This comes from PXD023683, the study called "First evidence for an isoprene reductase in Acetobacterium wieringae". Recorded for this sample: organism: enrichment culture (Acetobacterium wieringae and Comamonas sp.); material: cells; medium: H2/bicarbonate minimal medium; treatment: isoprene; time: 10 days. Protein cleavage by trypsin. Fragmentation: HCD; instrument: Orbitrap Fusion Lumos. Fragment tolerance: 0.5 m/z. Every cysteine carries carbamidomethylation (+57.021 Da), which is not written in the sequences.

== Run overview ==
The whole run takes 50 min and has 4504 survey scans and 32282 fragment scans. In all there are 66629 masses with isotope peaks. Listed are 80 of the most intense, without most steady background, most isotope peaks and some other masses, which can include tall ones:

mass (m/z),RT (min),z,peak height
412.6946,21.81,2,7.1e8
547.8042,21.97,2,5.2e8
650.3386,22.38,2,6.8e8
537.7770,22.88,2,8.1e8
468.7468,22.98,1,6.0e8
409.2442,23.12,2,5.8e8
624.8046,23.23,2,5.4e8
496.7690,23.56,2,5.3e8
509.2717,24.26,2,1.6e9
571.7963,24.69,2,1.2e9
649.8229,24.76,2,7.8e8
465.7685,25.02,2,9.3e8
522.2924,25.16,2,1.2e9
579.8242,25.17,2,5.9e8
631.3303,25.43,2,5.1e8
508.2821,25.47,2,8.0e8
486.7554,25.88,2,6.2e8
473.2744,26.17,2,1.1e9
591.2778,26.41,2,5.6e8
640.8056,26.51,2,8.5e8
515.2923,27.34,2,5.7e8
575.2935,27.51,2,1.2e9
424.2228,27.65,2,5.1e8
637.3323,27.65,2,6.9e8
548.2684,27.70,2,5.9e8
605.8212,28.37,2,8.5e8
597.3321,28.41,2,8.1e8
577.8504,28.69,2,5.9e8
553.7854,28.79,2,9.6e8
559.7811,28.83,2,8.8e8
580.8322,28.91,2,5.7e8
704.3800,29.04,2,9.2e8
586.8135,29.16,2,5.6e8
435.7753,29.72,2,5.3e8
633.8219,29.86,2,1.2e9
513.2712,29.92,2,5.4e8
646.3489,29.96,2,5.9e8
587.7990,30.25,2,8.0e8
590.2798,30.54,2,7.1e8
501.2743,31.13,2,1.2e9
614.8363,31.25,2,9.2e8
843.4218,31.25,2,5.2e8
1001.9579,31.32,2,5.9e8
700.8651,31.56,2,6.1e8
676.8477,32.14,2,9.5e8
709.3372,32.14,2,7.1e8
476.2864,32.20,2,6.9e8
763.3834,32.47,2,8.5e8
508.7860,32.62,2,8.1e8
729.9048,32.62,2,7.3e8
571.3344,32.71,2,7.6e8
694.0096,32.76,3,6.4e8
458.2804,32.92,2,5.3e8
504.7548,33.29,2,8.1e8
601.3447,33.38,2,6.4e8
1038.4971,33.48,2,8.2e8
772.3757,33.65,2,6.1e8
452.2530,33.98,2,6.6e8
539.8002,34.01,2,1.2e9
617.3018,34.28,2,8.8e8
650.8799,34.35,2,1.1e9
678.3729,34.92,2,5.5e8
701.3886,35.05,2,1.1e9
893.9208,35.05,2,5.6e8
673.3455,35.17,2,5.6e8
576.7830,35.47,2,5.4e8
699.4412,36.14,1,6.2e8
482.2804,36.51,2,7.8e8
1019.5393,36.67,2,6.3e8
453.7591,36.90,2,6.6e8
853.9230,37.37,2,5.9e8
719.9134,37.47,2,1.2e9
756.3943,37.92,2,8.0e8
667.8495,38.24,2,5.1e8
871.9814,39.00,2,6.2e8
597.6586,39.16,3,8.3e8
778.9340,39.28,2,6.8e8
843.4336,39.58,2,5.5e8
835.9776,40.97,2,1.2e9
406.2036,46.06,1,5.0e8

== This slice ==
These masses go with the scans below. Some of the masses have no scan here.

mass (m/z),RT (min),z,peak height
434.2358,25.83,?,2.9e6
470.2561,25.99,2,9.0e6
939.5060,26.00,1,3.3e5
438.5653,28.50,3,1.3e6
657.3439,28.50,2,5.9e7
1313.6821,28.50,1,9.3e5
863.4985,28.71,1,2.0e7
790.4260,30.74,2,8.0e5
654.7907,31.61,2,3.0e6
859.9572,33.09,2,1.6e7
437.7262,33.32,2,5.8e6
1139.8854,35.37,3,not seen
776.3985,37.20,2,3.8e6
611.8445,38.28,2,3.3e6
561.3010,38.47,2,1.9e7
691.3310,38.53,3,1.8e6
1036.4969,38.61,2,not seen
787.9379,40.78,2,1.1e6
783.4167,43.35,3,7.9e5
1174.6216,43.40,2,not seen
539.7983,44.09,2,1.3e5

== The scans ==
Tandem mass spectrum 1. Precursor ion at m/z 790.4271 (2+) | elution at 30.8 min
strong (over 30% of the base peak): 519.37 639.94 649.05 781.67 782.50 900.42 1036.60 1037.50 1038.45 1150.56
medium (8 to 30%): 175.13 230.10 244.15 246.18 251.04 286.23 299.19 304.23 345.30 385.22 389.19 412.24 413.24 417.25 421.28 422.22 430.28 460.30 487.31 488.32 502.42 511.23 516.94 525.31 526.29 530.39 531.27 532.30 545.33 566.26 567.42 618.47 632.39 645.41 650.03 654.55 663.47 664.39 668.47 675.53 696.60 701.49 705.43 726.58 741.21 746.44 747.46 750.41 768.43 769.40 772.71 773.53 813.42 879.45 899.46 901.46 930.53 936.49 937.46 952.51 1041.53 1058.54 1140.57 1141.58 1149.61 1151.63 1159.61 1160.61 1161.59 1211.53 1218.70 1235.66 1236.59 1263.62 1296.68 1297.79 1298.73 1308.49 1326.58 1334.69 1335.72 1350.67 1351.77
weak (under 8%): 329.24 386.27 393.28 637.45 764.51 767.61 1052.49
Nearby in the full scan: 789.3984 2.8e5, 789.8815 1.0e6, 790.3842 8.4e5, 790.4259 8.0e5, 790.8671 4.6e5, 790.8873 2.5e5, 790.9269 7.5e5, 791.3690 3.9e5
Top hit: GILHTQNDGIADVVK (99%)
Peaks accounted for:
p-H2O(2+)	781.67
y12(2+)	649.05
y12-H2O(2+)	639.94
y11	1159.61
y2	246.18
b12	1235.66
y11+i	1160.61
b9	936.49
b13	1334.69
y7	701.49
b12+i	1236.59
b4	421.28
b7-H2O	746.44
y10	1058.54
y9	930.53
y5	531.27
b12-NH3	1218.70
y4	460.30
b9+i	937.46
b6-H2O	632.39
b8	879.45
y3	345.30
y12	1296.68
b7-H2O+i	747.46
y13(2+)	705.43
b13+i	1335.72
b7	764.51
a4	393.28

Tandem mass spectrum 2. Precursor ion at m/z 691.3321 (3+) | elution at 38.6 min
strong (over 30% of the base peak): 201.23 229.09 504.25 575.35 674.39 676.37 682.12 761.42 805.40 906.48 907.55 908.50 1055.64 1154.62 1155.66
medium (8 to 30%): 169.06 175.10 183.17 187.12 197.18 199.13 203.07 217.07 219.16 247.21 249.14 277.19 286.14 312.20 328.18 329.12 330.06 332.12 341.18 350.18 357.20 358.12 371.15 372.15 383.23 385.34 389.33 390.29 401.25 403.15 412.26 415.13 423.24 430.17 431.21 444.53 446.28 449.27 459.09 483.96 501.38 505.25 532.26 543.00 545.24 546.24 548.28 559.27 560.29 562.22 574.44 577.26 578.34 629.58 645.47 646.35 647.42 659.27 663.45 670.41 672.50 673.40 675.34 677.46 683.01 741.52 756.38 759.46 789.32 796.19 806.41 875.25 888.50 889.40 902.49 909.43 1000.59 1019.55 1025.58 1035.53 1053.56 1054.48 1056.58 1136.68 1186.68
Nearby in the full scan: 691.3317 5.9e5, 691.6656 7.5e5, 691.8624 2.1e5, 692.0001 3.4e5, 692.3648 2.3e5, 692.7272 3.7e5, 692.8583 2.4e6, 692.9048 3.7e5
Top hit: EGYVQISEIFTETANNEK (99%)
Peaks accounted for:
y8 or b8	906.48
y6	676.37
y7	805.40
y5	575.35
y4	504.25
y9	1053.56
y6+i	677.46
y9+i	1054.48
b8-H2O or y8-H2O	888.50
b5-H2O	559.27
b5	577.26
y3	390.29
y7+i	806.41
b4-H2O	431.21
b3	350.18
b2-H2O	169.06
b9	1019.55
y4+i	505.25
b7-H2O	759.46
b4	449.27
b3-H2O	332.12
b2	187.12

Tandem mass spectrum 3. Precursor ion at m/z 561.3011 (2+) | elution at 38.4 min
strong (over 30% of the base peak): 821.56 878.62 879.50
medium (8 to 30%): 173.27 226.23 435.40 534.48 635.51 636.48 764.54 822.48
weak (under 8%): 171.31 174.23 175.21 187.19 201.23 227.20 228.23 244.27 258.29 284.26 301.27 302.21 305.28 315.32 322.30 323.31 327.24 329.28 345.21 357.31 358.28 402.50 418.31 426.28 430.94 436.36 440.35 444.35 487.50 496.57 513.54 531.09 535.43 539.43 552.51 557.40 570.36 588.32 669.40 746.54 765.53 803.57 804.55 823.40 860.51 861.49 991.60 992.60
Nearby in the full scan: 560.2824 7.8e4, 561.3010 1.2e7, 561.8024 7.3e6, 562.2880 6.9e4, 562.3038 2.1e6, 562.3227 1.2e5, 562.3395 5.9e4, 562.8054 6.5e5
Top hit: [+43.0058]-SLGGETVLFR (85%)
Peaks accounted for:
y8	878.62
y8+i	879.50
y7	821.56
y5	635.51
b2-H2O	226.23
y7+i	822.48
y3	435.40
y6	764.54
y4	534.48
y5+i	636.48
b3	301.27
y2	322.30
y9	991.60
b2	244.27
y8-H2O	860.51
y1	175.21
y6+i	765.53
y9+i	992.60
y4+i	535.43
b4	358.28
y8-H2O(2+)	430.94
y3+i	436.36
b6-H2O	570.36
y9(2+)	496.57
b7-H2O	669.40

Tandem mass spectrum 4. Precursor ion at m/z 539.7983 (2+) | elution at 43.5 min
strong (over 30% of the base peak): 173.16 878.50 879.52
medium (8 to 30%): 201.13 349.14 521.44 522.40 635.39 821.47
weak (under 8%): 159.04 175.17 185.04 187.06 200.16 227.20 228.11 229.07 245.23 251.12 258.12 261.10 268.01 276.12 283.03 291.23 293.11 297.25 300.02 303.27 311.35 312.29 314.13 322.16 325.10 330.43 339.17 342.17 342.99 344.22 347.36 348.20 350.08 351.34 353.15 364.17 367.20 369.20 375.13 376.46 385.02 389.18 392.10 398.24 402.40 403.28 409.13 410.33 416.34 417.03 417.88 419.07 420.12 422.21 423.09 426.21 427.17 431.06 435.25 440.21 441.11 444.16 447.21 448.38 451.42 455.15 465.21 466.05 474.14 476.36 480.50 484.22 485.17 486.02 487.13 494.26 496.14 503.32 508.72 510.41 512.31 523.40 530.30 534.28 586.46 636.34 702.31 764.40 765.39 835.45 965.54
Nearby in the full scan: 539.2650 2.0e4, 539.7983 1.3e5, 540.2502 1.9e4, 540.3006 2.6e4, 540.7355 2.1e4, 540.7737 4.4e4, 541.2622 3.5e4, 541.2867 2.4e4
Compared with scan 3, the neutral mass is about 43.01 Da lighter. The peaks in common include scan 3's y1, y2, y3, y4, y5, y6, y7 and y8. Shifted by that mass: that scan's b2 to 201.13, b3 to 258.12.
Top hit: SLGGETVLFR (99%)
Peaks accounted for:
y8	878.50
y8+i	879.52
a2	173.16
y5	635.39
b2	201.13
y7	821.47
y2	322.16
y5+i	636.34
y4	534.28
y3	435.25
y6	764.40
b5	444.16
y1	175.17
b5-H2O	426.21
b3	258.12

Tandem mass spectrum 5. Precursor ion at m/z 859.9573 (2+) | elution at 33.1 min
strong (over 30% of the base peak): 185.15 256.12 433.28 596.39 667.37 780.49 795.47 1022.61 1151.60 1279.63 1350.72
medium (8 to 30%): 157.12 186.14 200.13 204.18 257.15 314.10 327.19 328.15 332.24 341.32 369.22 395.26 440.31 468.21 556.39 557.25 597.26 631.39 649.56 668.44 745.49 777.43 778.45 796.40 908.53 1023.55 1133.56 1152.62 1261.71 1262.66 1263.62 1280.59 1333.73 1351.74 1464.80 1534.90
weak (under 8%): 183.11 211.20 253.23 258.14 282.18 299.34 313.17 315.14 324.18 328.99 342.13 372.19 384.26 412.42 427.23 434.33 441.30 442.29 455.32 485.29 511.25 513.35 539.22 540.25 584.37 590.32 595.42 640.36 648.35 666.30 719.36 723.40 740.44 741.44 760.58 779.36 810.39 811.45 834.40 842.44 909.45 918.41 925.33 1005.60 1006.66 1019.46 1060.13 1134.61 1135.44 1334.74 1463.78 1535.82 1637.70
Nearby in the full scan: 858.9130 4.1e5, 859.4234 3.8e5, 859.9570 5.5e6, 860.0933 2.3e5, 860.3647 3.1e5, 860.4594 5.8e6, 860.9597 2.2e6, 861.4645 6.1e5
Top hit: AIALAQENIQAYTQGK (99%)
Peaks accounted for:
b3	256.12
y6	667.37
y4	433.28
y12	1350.72
b2	185.15
y7	795.47
y11	1279.63
y5	596.39
y10	1151.60
y9	1022.61
y12+i	1351.74
y7-NH3	778.45
a2	157.12
b4	369.22
y11-NH3	1262.66
y3	332.24
a4	341.32
y10+i	1152.62
y8	908.53
y11-NH3+i	1263.62
y7-H2O	777.43
y11+i	1280.59
b5	440.31
y5+i	597.26
y2	204.18
y7+i	796.40
y11-H2O(2+)	631.39
y9+i	1023.55
y6+i	668.44
y12-NH3	1333.73
y10-H2O	1133.56
y11-H2O	1261.71
y14	1534.90
y13+i	1464.80
y13	1463.78
y7-NH3+i	779.36
y14+i	1535.82
y8+i	909.45
a5	412.42
b8	811.45
y4+i	434.33
y9-NH3	1005.60
b5+i	441.30
y12-NH3+i	1334.74
y11(2+)	640.36

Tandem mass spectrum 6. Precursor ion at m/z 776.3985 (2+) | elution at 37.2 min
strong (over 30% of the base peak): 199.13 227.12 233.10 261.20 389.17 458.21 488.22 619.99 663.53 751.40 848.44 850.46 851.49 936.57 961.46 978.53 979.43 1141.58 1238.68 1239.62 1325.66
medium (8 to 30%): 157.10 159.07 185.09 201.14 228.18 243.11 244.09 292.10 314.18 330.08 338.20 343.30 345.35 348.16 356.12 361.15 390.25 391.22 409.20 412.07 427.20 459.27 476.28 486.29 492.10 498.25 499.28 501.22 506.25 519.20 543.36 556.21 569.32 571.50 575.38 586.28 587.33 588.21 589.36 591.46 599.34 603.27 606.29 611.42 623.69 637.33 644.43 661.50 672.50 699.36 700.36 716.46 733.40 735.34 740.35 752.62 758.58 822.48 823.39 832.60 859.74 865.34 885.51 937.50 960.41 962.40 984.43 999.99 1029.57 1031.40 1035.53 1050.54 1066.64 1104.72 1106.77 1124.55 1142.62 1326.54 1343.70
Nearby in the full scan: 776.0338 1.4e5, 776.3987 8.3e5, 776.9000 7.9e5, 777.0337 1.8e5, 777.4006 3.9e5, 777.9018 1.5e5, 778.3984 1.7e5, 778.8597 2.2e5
Top hit: LLSPYQVNMDMIK (99%)
Peaks accounted for:
y10(2+)	619.99
y10	1238.68
y7	850.46
b2	227.12
y8	978.53
y6	751.40
a2	199.13
y9	1141.58
y11	1325.66
y11(2+)	663.53
y8+i	979.43
y10+i	1239.62
y7+i	851.49
y9+i	1142.62
y11+i	1326.54
b3	314.18
y6-H2O	733.40
y4	506.25
y5	637.33
y3	391.22
y9(2+)	571.50
b9-NH3	1029.57
y9-NH3	1124.55

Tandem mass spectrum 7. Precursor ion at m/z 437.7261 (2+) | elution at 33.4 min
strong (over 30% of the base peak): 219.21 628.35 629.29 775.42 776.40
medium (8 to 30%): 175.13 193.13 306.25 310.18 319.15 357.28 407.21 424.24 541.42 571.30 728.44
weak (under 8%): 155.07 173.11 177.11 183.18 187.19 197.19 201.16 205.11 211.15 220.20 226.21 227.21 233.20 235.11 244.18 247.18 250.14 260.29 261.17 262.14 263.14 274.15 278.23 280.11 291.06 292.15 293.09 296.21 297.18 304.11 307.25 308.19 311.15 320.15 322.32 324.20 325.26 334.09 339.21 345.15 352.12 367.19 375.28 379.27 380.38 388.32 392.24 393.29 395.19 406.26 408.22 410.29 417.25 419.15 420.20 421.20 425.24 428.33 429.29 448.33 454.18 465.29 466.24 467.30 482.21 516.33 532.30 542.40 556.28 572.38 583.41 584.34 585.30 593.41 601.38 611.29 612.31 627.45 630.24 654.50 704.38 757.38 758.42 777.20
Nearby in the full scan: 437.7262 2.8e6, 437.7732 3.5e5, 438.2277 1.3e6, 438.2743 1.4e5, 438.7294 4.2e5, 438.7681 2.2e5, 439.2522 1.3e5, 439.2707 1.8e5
Top hit: VFGFNYK (95%)
Peaks accounted for:
y5	628.35
y6	775.42
y5+i	629.29
a2	219.21
y6+i	776.40
y3	424.24
y2	310.18
b6	728.44
y3-NH3	407.21
y4	571.30
y3+i	425.24
b2	247.18
y6-NH3	758.42
y4+i	572.38
y3-H2O	406.26
y3-NH3+i	408.22
b3	304.11

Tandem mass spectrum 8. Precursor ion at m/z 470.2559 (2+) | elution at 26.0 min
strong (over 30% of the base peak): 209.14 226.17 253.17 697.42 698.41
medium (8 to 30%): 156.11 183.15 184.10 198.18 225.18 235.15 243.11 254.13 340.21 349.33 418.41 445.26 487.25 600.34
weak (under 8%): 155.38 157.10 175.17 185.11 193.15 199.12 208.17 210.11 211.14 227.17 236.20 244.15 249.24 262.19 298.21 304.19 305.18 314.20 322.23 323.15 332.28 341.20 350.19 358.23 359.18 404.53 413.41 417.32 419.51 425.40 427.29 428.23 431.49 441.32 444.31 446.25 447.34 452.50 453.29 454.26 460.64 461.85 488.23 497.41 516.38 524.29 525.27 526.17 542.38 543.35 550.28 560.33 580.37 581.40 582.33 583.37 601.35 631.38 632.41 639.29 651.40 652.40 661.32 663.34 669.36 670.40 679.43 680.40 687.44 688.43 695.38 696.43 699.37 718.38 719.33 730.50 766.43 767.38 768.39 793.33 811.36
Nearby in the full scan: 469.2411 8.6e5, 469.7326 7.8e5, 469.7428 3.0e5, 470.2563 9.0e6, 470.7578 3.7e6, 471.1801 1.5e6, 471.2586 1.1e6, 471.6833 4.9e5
Top hit: NKPIFSPH (99%)
Peaks accounted for:
y6	697.42
y2	253.17
y6+i	698.41
b2-NH3	226.17
y4	487.25
y1	156.11
y2-H2O	235.15
y3 or b3	340.21
y6(2+)	349.33
b2	243.11
y5 or b5	600.34
b2-H2O	225.18
y4+i	488.23
b7-H2O	766.43
y6-H2O	679.43
b4	453.29
b5-NH3	583.37
b6	687.44
b6-NH3	670.40
b6+i	688.43
b4+i	454.26

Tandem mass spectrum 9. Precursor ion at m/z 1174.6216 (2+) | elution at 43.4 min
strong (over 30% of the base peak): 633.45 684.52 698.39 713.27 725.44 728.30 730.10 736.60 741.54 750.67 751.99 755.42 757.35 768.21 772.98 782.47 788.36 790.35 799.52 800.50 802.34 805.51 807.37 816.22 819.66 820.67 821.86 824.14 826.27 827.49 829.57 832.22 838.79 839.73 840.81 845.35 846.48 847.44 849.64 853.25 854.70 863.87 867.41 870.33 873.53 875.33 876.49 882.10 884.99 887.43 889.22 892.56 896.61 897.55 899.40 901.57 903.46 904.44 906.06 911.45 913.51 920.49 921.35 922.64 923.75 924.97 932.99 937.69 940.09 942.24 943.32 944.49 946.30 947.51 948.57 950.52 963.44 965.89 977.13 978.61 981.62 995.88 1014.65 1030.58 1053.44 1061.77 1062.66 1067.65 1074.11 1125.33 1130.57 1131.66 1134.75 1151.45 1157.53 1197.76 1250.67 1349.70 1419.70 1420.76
Top hit: KIESILDSIVVSMNSVESQAAK (98%)
Peaks accounted for:
y11	1151.45
b7	799.52
y8	819.66
y12	1250.67
y13	1349.70
b6	684.52
y6	633.45
b11	1197.76

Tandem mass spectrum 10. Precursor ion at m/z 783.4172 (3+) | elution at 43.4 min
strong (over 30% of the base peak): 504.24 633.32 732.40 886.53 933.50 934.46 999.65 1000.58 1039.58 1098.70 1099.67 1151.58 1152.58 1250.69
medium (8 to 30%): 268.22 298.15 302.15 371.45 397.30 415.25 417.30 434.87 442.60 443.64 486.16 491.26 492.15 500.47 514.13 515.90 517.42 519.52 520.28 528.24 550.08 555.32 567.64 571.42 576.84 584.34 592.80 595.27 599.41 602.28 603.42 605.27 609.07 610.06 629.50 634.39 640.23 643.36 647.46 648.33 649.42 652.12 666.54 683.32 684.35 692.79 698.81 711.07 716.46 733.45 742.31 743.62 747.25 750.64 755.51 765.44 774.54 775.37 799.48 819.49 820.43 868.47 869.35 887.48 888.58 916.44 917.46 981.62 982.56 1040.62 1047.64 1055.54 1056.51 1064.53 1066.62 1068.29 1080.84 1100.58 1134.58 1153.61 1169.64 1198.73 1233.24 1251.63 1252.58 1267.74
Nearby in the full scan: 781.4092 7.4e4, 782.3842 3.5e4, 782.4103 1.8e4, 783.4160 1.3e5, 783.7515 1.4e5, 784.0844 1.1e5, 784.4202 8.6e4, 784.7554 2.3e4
The same neutral mass as scan 9, in a different charge state and at about the same time. The peaks in common include that scan's b7, y6, y8, y11 and y12.
Top hit: KIESILDSIVVSMNSVESQAAK (99%)
Peaks accounted for:
b9	999.65
y9	933.50
y11	1151.58
b10	1098.70
b8	886.53
b9+i	1000.58
y6	633.32
b10+i	1099.67
y9+i	934.46
y12	1250.69
y11+i	1152.58
y7	732.40
y5	504.24
y8	819.49
b8+i	887.48
b9(2+)	500.47
y10	1064.53
b5	571.42
b9-H2O	981.62
y12+i	1251.63
b7	799.48
b14(2+)	765.44
y6+i	634.39
y7+i	733.45
b10(2+)	550.08
y4	417.30
y9-NH3	916.44
b11(2+)	599.41

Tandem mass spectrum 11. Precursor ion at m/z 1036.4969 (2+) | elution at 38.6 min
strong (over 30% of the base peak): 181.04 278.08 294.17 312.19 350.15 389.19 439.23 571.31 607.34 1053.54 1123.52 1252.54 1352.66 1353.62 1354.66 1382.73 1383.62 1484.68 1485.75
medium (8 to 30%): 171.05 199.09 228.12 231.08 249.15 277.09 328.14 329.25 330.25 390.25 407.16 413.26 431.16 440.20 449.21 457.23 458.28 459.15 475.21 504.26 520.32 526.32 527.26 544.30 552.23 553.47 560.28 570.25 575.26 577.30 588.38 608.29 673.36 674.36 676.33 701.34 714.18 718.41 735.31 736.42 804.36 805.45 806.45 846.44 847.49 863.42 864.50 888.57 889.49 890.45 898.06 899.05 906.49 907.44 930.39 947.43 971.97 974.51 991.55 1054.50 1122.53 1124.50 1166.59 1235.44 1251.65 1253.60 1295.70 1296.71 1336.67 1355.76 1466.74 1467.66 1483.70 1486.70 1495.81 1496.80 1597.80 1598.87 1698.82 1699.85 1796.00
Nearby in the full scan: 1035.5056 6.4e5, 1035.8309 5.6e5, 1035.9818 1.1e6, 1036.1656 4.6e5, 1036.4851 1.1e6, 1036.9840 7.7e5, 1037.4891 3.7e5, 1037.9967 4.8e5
The same neutral mass as scan 2, in a different charge state and at about the same time. Recurring here: that scan's b4, b5, y3, y4, y5, y6, y7 and y9.
Top hit: EGYVQISEIFTETANNEK (90%)
Peaks accounted for:
y12	1382.73
b3	350.15
y9	1053.54
y12+i	1383.62
y8 or b8	906.49
a9	991.55
y7	805.45
y13+i	1496.80
y13	1495.81
y3	390.25
y9+i	1054.50
b5-NH3	560.28
y6	676.33
y5	575.26
b8-NH3 or y8-NH3	889.49
b6-NH3	673.36
b4	449.21
y10 or b10	1166.59
b4-H2O	431.16
y11	1295.70
y4	504.26
y11+i	1296.71
y7+i	806.45
b5	577.30

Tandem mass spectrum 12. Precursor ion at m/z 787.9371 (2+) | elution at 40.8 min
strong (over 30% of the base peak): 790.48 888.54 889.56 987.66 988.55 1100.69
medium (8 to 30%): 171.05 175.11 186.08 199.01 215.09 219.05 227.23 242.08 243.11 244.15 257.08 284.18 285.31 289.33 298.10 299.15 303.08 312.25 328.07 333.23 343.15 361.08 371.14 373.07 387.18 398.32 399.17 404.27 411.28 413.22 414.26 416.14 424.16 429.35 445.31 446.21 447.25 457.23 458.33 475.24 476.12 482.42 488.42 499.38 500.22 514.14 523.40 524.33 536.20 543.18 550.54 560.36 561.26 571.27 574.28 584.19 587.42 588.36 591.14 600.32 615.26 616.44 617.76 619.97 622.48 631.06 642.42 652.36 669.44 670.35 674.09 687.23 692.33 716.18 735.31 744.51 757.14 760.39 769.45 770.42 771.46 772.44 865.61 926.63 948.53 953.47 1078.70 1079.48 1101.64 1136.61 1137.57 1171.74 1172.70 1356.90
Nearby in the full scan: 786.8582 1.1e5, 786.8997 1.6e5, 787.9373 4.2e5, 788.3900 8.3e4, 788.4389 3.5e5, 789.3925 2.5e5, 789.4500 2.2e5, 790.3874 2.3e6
Top hit: FAANALVVPFEQLR (99%)
Peaks accounted for:
y8	987.66
y7	888.54
y9	1100.69
y8+i	988.55
y7+i	889.56
y9+i	1101.64
y10	1171.74
y10+i	1172.70
b5-H2O	457.23
y6-NH3	772.44
b5	475.24
b2	219.05
a6	560.36
y1	175.11
b7-NH3	670.35
b6	588.36
b4	404.27
b7-H2O	669.44
y12	1356.90
b6-NH3	571.27
y3-H2O	398.32
b4-NH3	387.18
y5	692.33
a5	447.25
b8-NH3	769.45

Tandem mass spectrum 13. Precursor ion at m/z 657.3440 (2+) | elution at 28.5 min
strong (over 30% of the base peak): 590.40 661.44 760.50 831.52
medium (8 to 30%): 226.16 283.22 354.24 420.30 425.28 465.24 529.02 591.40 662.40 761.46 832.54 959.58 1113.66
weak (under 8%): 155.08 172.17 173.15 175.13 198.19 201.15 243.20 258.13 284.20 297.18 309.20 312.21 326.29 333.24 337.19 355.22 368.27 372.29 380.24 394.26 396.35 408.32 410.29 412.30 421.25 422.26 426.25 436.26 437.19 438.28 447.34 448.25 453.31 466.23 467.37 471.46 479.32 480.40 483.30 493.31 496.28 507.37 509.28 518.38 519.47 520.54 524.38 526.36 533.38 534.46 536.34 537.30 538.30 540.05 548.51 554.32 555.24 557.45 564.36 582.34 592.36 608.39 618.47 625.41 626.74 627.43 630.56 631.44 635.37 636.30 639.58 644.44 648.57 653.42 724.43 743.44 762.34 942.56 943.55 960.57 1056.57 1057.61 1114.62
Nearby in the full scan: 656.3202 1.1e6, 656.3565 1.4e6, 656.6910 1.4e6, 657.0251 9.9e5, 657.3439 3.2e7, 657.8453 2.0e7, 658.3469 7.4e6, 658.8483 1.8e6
Top hit: AEGPQAVAGLSSAR (99%)
Peaks accounted for:
y7	661.44
y8	760.50
y9	831.52
y6	590.40
y7+i	662.40
y11(2+)	529.02
y9+i	832.54
y8+i	761.46
y10	959.58
y12	1113.66
y4	420.30
y6+i	591.40
b5-H2O	465.24
y12+i	1114.62
y10-NH3	942.56
y10+i	960.57
y5	533.38
b6	554.32
y11	1056.57
a2	173.15
b6-NH3	537.30
b2	201.15
b5	483.30
b7	653.42
b4-H2O	337.19
b3	258.13
y10-NH3+i	943.55
y3	333.24
y1	175.13
y11+i	1057.61
b6-H2O	536.34
a6	526.36
y4+i	421.25
a7	625.41
b6+i	555.24
b6-NH3+i	538.30
b8	724.43
y5+i	534.46

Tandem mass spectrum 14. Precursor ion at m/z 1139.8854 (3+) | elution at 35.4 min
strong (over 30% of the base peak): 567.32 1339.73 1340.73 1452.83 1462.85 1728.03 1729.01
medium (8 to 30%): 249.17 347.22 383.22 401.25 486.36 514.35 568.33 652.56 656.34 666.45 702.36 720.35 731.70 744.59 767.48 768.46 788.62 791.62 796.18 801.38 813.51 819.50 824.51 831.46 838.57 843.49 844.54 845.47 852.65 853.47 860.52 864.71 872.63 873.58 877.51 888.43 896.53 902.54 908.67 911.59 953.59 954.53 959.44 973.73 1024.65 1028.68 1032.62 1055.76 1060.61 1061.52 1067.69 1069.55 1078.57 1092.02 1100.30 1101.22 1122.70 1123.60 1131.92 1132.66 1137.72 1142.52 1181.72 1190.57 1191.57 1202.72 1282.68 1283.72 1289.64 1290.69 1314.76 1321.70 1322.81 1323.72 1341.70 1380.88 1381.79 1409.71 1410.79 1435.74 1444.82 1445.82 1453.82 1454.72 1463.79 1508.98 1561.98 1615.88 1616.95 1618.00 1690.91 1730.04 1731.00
Top hit: IASEIGMEKPEELM[+15.9949]EVYIGTNNGETVGYTVK (99%)
Peaks accounted for:
y13	1339.73
y13+i	1340.73
y14	1452.83
y5	567.32
b4	401.25
y15	1615.88
y15+i	1616.95
y14+i	1453.82
b15(2+)	852.65
y7	767.48
y12	1282.68
y11 or y21(2+)	1181.72
b7	702.36
y10	1067.69
y6	666.45
y9	953.59
y13-H2O	1321.70
y3	347.22
b15-H2O(2+)	843.49
y12+i	1283.72
y14-NH3	1435.74
b4-H2O	383.22
y7+i	768.46
y8	896.53
a5	486.36
b8	831.46
y5+i	568.33
b5	514.35
b12	1314.76
y9+i	954.53

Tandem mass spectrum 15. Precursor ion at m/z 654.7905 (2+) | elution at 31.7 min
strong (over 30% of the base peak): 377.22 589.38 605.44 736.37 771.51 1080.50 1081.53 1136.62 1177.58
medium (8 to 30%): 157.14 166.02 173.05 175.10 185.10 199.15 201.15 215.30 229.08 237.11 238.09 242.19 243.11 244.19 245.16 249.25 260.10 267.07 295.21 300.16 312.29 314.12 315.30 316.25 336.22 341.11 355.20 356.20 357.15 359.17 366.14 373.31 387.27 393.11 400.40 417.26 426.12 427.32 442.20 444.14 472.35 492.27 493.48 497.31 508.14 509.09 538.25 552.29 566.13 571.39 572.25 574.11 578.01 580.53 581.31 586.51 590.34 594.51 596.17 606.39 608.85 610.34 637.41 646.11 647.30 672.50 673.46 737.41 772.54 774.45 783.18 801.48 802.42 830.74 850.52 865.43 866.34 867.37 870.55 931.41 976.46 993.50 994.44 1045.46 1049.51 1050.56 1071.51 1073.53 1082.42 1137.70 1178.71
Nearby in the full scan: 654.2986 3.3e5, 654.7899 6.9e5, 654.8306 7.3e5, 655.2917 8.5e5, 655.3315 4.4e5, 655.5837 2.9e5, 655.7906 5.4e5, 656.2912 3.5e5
Top hit: MPSQEMIDMAR (99%)
Peaks accounted for:
y10(2+)	589.38
y9	1080.50
y9+i	1081.53
y6	736.37
y10	1177.58
y5	605.44
y3	377.22
y7	865.43
a2	201.15
y8	993.50
y4	492.27
y10+i	1178.71
y1-H2O	157.14
y6+i	737.41
p-H2O(2+)	646.11
y8+i	994.44
b3	316.25
b2	229.08
y8-NH3	976.46
b4	444.14
y8(2+)	497.31
y1	175.10
b4-H2O	426.12
y5+i	606.39
b9-H2O	1045.46

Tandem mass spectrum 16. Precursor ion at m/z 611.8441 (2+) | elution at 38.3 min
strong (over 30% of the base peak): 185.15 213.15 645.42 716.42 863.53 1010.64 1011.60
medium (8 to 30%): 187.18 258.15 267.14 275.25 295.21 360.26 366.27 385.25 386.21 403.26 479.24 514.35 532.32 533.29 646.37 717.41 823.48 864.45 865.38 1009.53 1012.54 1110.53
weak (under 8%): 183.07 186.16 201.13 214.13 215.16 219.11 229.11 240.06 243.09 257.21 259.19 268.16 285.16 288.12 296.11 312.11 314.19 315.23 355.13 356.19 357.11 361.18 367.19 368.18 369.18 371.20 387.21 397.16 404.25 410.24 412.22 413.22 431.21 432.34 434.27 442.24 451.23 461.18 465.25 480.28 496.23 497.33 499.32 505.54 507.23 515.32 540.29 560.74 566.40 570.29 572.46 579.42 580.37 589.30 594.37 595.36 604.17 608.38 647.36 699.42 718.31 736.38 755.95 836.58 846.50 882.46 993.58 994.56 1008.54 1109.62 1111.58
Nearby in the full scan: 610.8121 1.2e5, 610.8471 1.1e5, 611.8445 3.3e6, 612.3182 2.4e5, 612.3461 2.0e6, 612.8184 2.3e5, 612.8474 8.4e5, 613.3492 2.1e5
Top hit: LVFFALEQQK (99%)
Peaks accounted for:
y8	1010.64
y6	716.42
a2	185.15
y8+i	1011.60
y7	863.53
b2	213.15
y5	645.42
y6+i	717.41
y7+i	864.45
y4	532.32
y3-NH3	386.21
y3	403.26
y3-H2O	385.25
y5+i	646.37
b3	360.26
y4+i	533.29
y2-NH3	258.15
y2	275.25
y4-H2O	514.35
y8-NH3	993.58
y2-H2O	257.21
y9	1109.62
y6-NH3	699.42
y3-NH3+i	387.21
y8-NH3+i	994.56
y3+i	404.25
y7-NH3	846.50

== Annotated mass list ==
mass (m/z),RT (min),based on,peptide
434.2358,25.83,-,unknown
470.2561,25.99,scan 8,NKPIFSPH
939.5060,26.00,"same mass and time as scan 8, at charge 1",NKPIFSPH
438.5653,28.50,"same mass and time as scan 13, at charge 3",AEGPQAVAGLSSAR
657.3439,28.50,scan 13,AEGPQAVAGLSSAR
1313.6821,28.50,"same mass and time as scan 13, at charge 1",AEGPQAVAGLSSAR
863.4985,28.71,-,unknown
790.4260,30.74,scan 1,GILHTQNDGIADVVK
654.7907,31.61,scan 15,MPSQEMIDMAR
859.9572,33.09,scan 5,AIALAQENIQAYTQGK
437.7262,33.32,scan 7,VFGFNYK
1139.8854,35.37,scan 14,IASEIGMEKPEELM[+15.9949]EVYIGTNNGETVGYTVK
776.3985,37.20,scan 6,LLSPYQVNMDMIK
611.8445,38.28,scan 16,LVFFALEQQK
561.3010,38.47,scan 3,[+43.0058]-SLGGETVLFR
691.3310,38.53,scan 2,EGYVQISEIFTETANNEK
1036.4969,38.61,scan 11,EGYVQISEIFTETANNEK
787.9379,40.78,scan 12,FAANALVVPFEQLR
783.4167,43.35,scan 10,KIESILDSIVVSMNSVESQAAK
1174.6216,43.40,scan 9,KIESILDSIVVSMNSVESQAAK
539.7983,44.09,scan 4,SLGGETVLFR